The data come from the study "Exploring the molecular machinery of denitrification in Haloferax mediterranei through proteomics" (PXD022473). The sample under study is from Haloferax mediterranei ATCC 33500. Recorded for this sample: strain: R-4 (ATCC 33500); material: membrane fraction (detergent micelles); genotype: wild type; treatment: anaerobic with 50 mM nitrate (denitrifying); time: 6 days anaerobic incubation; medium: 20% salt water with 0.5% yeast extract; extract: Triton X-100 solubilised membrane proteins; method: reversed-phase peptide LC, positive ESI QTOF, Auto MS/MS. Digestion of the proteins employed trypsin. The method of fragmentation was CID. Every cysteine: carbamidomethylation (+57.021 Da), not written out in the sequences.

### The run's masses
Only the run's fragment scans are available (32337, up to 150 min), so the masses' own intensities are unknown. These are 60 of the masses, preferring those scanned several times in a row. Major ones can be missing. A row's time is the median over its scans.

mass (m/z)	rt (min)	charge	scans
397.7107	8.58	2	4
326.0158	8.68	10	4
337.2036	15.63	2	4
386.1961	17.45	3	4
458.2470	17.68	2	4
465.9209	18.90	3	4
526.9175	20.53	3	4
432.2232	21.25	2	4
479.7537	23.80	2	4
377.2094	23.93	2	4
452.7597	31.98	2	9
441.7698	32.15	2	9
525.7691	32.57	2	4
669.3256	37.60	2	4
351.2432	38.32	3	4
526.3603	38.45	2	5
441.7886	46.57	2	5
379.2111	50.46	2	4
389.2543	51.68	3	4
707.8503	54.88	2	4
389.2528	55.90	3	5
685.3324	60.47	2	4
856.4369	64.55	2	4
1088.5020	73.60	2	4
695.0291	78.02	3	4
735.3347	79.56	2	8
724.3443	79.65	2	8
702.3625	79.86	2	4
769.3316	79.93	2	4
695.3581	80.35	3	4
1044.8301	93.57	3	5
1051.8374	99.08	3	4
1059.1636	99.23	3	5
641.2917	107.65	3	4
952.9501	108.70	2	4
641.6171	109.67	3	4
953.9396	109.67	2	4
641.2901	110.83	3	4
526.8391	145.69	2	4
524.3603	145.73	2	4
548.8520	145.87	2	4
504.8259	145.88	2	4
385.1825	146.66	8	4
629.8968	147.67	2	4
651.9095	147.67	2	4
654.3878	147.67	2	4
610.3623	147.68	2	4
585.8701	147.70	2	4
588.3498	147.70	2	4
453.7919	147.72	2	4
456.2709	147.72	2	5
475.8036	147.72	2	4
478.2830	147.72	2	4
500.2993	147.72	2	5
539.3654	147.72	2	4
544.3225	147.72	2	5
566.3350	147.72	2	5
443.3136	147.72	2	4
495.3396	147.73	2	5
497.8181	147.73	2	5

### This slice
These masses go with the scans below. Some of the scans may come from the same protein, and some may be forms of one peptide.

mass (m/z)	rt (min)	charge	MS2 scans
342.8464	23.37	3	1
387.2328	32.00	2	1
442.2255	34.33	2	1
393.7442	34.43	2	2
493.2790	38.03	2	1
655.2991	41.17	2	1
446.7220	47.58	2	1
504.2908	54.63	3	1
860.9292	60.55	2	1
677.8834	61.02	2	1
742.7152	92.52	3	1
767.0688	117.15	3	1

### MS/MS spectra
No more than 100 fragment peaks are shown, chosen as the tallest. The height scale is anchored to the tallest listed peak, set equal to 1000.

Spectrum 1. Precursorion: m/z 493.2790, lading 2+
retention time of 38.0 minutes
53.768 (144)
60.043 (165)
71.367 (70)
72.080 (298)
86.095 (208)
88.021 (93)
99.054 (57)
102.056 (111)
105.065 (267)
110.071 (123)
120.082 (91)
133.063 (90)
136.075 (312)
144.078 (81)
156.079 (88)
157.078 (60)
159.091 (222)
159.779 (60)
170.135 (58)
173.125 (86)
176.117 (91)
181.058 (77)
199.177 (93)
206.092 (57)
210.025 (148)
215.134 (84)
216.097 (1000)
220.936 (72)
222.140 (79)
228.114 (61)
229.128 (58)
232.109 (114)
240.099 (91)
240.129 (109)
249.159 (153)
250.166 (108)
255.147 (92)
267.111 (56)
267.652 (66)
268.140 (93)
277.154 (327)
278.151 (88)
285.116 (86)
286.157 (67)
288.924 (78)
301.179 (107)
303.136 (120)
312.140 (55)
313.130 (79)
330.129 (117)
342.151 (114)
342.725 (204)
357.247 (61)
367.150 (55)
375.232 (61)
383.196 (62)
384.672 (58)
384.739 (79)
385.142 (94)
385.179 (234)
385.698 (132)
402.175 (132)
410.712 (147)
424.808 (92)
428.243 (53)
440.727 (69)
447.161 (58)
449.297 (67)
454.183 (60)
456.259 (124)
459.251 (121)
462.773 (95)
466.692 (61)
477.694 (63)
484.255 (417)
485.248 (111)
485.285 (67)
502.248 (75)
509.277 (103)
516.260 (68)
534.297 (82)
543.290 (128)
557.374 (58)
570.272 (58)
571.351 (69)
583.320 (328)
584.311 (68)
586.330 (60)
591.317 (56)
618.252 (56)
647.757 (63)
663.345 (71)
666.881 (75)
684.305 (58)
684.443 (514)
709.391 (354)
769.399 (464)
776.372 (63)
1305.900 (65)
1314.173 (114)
Annotation: nothing assigned
Ranking: not identified

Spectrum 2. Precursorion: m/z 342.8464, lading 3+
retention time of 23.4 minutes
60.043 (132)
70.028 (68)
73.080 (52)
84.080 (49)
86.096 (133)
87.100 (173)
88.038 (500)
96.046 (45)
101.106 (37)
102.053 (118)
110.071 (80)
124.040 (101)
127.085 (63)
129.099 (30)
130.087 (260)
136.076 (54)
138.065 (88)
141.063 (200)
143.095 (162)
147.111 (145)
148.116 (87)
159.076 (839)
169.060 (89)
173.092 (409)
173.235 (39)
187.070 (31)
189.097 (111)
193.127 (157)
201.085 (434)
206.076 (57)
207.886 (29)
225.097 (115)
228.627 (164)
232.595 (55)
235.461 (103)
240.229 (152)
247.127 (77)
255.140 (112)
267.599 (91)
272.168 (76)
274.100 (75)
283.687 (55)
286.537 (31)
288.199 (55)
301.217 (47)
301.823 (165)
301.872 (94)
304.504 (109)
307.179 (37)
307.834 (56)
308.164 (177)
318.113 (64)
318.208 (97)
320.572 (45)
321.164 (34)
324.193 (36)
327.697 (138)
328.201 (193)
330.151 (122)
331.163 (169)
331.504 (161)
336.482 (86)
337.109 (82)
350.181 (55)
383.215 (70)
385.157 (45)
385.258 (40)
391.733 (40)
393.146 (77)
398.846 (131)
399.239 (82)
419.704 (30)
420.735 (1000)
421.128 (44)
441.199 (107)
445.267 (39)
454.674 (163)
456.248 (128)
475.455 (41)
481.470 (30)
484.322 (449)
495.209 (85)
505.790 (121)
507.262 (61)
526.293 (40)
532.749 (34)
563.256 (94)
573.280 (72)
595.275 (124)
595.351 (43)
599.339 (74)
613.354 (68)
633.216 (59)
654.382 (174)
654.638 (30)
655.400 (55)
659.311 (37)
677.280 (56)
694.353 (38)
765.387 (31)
Annotation:
60.043 Imm-S
84.080 Imm-K-NH3
86.096 Imm-L/I
88.038 a1
101.106 Imm-K
102.053 Imm-E
110.071 Imm-H
130.087 y1-NH3
147.111 y1
159.076 a2
169.060 b2-H2O
187.070 b2
274.100 int GES
327.697 y6++
383.215 y7-H2O++
420.735 y8++
456.248 y9++
654.382 y6
Ranking:
1. DAGESHLGIK | likely, 80%

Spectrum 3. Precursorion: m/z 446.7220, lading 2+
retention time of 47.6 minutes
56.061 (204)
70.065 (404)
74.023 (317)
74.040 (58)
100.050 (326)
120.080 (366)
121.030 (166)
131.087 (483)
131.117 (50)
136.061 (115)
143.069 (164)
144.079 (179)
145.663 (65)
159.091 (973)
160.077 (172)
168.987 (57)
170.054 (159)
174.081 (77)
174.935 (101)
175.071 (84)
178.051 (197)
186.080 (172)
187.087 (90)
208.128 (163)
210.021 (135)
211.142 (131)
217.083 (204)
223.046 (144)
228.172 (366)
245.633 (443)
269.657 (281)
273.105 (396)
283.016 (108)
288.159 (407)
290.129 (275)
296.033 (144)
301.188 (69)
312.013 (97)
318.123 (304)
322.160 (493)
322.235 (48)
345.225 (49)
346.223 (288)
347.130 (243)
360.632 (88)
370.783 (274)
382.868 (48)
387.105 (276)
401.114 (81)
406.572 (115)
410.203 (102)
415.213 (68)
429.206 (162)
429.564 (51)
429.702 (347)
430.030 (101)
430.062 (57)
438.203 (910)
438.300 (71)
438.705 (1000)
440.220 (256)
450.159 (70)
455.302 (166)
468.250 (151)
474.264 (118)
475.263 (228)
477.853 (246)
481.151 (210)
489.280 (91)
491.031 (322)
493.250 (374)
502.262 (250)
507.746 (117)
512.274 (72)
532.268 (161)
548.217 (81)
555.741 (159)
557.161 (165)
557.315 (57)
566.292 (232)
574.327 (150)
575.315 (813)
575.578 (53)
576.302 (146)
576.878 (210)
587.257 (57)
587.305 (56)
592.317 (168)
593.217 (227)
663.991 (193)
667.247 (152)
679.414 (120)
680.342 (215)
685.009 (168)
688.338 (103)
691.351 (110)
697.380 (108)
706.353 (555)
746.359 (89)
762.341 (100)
Annotation:
159.091 Imm-W
288.159 y5++
290.129 a2
318.123 b2
345.225 y3
438.203 prec-NH3++
438.705 prec-NH3++ isotope
474.264 y4
548.217 b4
557.315 y5-H2O
575.315 y5
688.338 y6-H2O
706.353 y6
Ranking:
1. WMTELGR | probable, 95%

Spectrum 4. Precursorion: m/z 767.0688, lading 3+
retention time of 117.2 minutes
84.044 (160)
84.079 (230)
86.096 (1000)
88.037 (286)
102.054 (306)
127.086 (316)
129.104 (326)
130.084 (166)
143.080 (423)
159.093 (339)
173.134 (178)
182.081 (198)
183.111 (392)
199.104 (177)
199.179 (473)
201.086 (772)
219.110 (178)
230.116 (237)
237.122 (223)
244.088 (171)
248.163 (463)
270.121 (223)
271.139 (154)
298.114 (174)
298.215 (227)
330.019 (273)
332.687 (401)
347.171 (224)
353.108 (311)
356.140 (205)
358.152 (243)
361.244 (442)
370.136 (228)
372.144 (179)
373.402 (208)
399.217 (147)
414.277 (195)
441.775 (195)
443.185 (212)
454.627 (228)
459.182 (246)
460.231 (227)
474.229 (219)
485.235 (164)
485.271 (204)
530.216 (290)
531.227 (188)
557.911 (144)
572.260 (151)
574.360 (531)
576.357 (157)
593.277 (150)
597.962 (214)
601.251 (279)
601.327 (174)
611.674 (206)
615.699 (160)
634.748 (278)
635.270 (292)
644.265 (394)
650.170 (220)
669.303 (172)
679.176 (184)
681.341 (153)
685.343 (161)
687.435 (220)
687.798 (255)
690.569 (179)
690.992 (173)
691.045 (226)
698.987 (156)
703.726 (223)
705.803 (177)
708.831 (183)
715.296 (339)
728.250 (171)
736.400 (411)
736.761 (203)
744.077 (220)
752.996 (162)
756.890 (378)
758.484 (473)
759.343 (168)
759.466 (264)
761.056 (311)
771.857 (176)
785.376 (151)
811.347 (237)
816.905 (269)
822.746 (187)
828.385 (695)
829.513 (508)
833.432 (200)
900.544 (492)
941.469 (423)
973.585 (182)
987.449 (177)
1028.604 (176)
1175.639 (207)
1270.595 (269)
Annotation:
84.044 Imm-E-H2O
86.096 Imm-L/I
88.037 Imm-D
102.054 Imm-E
130.084 y1-NH3
159.093 Imm-W
201.086 b2
248.163 y2
271.139 int GAAA
361.244 y3
441.775 y9-H2O++
574.360 y5
644.265 b5
687.435 y6
715.296 b6
736.400 y16++
758.484 y7
761.056 prec-H2O+++
811.347 b7-NH3
828.385 b7
829.513 y8
900.544 y9
941.469 b8
1028.604 y11
Ranking:
1. AEEWQAIISAGDGAAAALNVLTK | confident, 99%

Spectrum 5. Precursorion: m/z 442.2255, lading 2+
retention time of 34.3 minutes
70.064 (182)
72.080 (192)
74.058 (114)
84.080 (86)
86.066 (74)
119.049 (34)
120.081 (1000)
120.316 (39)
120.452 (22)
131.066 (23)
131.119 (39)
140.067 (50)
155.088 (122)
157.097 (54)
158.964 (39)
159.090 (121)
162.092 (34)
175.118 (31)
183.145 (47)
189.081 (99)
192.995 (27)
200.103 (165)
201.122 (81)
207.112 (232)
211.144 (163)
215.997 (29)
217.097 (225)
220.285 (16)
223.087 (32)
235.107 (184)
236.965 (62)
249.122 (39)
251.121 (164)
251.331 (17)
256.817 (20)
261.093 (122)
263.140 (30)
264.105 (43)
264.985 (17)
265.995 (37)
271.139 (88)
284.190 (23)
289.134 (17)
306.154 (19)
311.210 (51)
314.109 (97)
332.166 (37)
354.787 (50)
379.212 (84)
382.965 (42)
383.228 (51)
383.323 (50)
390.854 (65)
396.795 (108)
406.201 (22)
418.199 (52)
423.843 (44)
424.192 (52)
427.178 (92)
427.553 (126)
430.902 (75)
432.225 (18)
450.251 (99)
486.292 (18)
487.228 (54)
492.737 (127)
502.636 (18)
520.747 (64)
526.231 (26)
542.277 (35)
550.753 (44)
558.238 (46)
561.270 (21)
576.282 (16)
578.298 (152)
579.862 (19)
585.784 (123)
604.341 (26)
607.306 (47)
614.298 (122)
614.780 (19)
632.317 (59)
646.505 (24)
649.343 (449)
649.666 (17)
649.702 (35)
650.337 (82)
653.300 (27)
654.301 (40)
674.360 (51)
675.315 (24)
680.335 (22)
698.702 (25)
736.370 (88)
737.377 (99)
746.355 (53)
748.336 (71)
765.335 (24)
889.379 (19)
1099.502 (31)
Annotation:
120.081 Imm-F
175.118 y1
207.112 a2
217.097 b2-H2O
235.107 b2
271.139 int AQA
379.212 y3
450.251 y4
487.228 b5-H2O
561.270 y5-NH3
578.298 y5
632.317 y6-NH3
649.343 y6
736.370 y7
Ranking:
1. FSAQAGFR | confident, 99%

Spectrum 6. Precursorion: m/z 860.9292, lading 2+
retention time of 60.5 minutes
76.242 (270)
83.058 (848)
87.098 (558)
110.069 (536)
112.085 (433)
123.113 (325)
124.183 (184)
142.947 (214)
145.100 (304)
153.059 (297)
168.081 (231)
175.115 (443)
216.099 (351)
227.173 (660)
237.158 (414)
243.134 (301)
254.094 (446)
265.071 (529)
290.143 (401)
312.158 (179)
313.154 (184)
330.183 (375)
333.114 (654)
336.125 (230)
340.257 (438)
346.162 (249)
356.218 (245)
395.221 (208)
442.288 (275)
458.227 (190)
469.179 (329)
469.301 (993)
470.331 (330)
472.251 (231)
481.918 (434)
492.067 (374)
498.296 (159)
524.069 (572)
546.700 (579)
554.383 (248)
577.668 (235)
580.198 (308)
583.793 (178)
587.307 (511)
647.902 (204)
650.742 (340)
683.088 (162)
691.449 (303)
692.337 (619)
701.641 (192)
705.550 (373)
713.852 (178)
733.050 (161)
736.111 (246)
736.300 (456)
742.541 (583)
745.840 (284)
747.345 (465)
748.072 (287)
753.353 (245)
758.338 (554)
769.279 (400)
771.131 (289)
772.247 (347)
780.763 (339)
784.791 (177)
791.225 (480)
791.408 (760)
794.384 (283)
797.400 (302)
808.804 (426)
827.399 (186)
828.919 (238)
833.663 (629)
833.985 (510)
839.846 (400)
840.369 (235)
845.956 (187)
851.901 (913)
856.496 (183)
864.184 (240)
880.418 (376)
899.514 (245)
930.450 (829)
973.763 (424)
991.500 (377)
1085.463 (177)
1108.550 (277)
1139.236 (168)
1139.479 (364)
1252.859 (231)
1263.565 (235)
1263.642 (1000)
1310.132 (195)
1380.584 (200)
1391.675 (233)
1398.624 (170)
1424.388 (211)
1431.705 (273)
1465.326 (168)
Annotation:
110.069 Imm-H
290.143 y2
312.158 b3-H2O
458.227 b4
583.793 y10++
692.337 b6
791.408 b7
930.450 y8
1263.642 y11
1391.675 y12
1431.705 b13
Ranking:
1. [Acetyl]-STVQPHVPDVSIEDR | probable, 90%

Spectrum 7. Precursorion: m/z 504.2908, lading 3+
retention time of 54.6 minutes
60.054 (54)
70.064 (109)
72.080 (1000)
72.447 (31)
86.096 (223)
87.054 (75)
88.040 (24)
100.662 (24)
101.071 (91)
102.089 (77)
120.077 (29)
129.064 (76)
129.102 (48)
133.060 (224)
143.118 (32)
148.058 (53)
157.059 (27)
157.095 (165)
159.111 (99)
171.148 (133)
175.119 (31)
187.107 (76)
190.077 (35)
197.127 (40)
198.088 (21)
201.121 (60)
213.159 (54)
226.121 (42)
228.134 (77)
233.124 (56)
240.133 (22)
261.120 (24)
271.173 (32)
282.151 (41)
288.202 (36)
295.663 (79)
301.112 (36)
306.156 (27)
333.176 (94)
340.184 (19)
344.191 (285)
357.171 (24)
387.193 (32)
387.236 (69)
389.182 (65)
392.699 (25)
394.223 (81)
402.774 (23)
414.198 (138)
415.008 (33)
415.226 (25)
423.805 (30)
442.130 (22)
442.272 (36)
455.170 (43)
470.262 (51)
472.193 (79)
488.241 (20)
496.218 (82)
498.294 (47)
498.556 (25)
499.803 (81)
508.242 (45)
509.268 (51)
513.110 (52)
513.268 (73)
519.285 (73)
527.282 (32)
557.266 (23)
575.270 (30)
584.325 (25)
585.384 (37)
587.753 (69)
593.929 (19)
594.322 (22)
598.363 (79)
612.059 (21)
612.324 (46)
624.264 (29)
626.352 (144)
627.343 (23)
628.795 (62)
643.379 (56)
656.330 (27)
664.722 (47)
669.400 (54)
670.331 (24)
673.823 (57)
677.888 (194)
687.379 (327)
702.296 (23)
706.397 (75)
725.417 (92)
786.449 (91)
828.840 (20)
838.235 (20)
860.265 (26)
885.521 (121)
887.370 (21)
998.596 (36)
Annotation:
70.064 Imm-P
72.080 Imm-V
86.096 Imm-L/I
88.040 Imm-D
101.071 int GA-CO
129.064 int GA
129.102 a2
157.095 b2
175.119 y1
197.127 int VP
213.159 int IV
228.134 b3
295.663 y5++
301.112 int GAGD
344.191 y6++
387.236 y3-NH3
498.294 prec-H2O+++
499.803 y9++
513.268 b6
519.285 y4
626.352 b7
677.888 y13++
687.379 y6
706.397 y14++
725.417 b8
786.449 y7
885.521 y8
998.596 y9
Ranking:
1. VGAGDIIVVPADTKR | confident, 99%

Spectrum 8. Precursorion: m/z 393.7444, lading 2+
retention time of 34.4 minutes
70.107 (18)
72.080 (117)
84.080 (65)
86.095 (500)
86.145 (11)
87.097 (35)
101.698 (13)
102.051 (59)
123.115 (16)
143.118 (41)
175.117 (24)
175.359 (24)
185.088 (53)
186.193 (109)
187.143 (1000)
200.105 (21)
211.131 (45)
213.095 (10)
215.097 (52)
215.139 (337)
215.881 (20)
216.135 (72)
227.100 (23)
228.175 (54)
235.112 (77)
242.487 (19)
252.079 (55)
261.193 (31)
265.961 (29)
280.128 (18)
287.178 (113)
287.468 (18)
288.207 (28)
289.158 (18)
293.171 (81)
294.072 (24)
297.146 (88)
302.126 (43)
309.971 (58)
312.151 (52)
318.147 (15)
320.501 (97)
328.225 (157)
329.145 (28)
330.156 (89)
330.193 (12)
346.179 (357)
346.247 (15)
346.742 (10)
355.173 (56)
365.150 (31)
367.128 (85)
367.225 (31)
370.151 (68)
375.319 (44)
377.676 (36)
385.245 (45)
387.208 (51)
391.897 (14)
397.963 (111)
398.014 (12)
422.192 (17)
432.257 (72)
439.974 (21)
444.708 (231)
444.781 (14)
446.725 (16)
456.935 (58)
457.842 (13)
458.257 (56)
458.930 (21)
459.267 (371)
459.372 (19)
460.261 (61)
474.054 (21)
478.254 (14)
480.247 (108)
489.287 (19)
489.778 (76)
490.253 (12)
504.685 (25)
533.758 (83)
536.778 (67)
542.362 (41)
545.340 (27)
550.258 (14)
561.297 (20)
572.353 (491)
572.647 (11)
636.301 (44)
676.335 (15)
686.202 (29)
Annotation:
86.095 Imm-L/I
87.097 Imm-L/I isotope
175.117 y1
187.143 a2
215.139 b2
289.158 y3
328.225 b3
346.179 y4
459.267 y5
572.353 y6
Ranking:
1. TIIIGGGR | probable, 95%

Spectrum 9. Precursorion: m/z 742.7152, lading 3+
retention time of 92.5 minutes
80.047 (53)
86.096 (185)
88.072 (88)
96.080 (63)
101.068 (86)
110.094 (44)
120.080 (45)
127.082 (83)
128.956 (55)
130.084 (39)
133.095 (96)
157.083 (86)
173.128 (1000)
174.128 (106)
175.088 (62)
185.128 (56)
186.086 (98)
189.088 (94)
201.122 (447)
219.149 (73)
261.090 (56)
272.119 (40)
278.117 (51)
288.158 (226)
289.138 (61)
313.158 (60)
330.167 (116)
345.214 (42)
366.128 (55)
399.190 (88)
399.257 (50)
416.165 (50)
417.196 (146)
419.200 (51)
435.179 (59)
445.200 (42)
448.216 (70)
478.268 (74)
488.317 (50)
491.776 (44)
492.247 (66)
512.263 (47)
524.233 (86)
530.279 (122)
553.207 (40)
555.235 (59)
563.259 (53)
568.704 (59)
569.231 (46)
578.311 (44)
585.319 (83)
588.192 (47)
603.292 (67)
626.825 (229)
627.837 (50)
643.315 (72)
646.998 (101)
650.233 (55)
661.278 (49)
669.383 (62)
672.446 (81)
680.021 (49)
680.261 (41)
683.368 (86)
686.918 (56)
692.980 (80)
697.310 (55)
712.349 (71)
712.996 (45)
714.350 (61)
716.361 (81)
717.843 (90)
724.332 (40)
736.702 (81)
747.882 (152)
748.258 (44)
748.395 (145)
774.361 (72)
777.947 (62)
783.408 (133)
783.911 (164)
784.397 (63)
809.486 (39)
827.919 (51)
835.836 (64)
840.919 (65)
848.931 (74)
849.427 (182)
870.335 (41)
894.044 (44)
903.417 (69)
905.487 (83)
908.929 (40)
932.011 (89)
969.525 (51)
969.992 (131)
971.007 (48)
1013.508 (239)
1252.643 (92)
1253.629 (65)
Annotation:
86.096 Imm-L/I
173.128 a2
185.128 int LA
201.122 b2
288.158 b3
330.167 int SEL
399.190 b4-H2O
417.196 b4
488.317 y4
512.263 b5-H2O
530.279 b5
578.311 y10++
626.825 y11++
643.315 b6-H2O
646.998 y17+++
672.446 y6
683.368 y12++
714.350 b7-H2O
736.702 prec-H2O+++
747.882 y13++
783.408 y14++
783.911 y14++ isotope
809.486 y7
848.931 y15++
905.487 y16++
969.525 y8
969.992 y17++
1013.508 y18++
1252.643 y11
Ranking:
1. TVSELMAELPEGCHLALLSR | confident, 99%

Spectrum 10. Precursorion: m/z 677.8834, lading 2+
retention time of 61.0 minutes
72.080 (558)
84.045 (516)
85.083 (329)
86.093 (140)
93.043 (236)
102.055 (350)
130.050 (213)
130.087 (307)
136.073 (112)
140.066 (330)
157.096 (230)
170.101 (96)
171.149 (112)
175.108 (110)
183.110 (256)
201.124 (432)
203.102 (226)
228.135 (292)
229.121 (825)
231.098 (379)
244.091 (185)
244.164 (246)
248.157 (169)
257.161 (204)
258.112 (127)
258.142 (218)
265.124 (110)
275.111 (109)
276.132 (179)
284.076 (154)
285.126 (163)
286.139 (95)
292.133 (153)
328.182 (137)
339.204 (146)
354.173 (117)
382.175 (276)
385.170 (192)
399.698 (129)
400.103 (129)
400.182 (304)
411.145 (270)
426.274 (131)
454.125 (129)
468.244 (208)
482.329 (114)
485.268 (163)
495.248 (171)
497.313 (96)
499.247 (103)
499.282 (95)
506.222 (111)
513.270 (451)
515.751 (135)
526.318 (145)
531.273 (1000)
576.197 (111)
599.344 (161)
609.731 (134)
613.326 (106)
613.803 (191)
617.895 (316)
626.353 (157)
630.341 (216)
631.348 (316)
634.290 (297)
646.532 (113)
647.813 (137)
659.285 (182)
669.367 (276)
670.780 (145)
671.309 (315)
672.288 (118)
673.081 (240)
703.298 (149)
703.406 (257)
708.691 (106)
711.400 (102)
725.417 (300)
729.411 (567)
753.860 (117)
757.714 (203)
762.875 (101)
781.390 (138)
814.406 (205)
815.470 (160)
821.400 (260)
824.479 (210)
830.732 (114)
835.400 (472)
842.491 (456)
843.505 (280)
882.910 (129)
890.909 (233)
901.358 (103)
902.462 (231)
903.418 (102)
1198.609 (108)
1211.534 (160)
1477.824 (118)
Compared with scan 7, the neutral mass is about 156.10 Da lighter. Shared peaks include that scan's b2, b3, b6, b7 and b8. Shifted by that mass: that scan's y6 to 531.273 (y5 here), y7 to 630.341 (y6 here), y8 to 729.411 (y7 here), y9 to 842.491 (y8 here).
Annotation:
72.080 Imm-V
86.093 Imm-L/I
130.087 y1-NH3
157.096 b2
228.135 b3
244.091 int AGD
248.157 y2
286.139 int GDI
382.175 b5-H2O
385.170 int PADT
400.182 b5
485.268 a6
495.248 b6-H2O
513.270 b6
531.273 y5
613.326 y6-NH3
626.353 b7
630.341 y6
669.367 prec-NH3++
711.400 y7-H2O
725.417 b8
729.411 y7
824.479 b9
842.491 y8
Ranking:
1. VGAGDIIVVPADTK | confident, 99%

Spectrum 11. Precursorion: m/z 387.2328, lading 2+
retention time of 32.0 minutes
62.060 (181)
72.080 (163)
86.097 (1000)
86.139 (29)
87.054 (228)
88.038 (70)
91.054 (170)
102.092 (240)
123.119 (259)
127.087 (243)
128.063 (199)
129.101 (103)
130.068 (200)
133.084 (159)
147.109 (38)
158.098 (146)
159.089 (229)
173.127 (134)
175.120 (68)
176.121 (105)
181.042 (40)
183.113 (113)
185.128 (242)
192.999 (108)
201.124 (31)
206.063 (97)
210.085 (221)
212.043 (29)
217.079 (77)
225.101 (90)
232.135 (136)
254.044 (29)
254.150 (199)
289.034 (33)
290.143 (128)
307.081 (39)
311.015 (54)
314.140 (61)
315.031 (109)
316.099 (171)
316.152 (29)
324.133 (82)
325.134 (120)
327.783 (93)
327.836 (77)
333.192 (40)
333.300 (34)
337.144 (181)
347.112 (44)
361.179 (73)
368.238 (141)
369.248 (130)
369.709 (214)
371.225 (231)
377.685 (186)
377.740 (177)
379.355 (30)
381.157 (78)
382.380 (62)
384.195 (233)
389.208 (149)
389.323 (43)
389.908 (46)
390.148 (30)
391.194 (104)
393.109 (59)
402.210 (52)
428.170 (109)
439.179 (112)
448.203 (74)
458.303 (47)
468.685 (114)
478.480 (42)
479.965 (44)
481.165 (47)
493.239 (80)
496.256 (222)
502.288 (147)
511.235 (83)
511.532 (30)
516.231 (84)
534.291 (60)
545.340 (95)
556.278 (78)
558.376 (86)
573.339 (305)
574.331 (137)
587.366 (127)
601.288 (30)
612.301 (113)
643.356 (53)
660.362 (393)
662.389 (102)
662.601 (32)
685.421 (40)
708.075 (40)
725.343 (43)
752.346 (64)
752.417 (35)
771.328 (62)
Annotation:
72.080 Imm-V
86.097 Imm-L/I
88.038 Imm-D
173.127 a2
175.120 y1
183.113 b2-H2O
201.124 b2
254.150 b3-H2O
290.143 y2
371.225 int SALV
389.208 y3
573.339 y5
660.362 y6
Ranking:
1. LSALVDR | probable, 90%

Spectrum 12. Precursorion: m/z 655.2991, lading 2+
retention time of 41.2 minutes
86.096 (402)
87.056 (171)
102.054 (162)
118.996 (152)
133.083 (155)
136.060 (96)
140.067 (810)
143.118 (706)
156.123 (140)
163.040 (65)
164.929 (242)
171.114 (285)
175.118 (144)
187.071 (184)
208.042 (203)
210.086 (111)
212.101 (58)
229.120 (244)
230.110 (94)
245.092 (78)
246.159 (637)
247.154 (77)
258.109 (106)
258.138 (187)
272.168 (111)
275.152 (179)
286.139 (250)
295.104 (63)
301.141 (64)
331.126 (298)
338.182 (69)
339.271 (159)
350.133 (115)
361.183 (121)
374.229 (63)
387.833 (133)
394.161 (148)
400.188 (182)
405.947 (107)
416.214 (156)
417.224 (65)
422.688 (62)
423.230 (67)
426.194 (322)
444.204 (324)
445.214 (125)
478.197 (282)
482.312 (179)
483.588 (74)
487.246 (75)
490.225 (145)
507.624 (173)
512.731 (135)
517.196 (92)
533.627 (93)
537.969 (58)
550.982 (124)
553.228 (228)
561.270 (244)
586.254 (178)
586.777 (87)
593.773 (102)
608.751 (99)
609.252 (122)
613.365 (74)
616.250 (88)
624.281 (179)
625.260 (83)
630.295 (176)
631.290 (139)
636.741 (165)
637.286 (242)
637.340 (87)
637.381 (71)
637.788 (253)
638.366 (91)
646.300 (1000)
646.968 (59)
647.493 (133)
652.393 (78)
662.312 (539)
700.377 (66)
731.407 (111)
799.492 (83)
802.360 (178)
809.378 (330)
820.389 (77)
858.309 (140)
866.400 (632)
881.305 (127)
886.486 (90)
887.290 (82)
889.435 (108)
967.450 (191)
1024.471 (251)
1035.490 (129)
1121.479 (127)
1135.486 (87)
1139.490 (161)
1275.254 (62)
Annotation:
86.096 Imm-L/I
102.054 Imm-E
143.118 a2
171.114 b2
175.118 y1
187.071 int DA
229.120 int LD
246.159 y2
286.139 b3
331.126 int DGTG
361.183 y3
416.214 a5
426.194 b5-H2O
444.204 b5
490.225 y4
512.731 y10++
561.270 y5
630.295 b7-H2O
646.300 prec-H2O++
662.312 y6
802.360 b9-H2O
809.378 y7
820.389 b9
866.400 y8
967.450 y9
1024.471 y10
1121.479 y11-H2O
1135.486 b12
1139.490 y11
Ranking:
1. GLDGTGFTAEDAR | probable, 90%

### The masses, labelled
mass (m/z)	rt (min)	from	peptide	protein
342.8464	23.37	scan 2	DAGESHLGIK (uncertain)	Ferredoxin-like protein (I3R5W0), if the peptide is right
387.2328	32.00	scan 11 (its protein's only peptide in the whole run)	LSALVDR	acrR (rests on one peptide)
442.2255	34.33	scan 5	FSAQAGFR	Conserved protein, contains double-stranded beta-helix domain (I3R9R7)
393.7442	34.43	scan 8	TIIIGGGR	nhaP
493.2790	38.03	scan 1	unassigned	-
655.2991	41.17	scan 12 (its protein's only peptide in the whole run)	GLDGTGFTAEDAR	oxdhA2 (rests on one peptide)
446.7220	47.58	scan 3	WMTELGR	nhaP
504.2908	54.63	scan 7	VGAGDIIVVPADTKR	Conserved protein, contains double-stranded beta-helix domain (I3R9R7)
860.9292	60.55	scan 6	[Acetyl]-STVQPHVPDVSIEDR	Ferredoxin-like protein (I3R5W0)
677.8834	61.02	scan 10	VGAGDIIVVPADTK	Conserved protein, contains double-stranded beta-helix domain (I3R9R7)
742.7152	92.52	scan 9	TVSELMAELPEGCHLALLSR	nhaP
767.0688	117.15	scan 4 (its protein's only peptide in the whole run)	AEEWQAIISAGDGAAAALNVLTK	FAD-binding protein (I3R5K1) (rests on one peptide)

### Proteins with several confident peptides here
- Scans 3, 8 and 9: 3 peptides of Potassium transport protein kefC (nhaP, I3RA58). These scans cover residues 418-425, 552-558 and 576-595 of its 632 residues.
- Scans 5, 7 and 10: 3 peptides of Conserved protein, contains double-stranded beta-helix domain (HFX_5143, I3R9R7). These scans cover residues 17-24 and 70-84 of its 125 residues.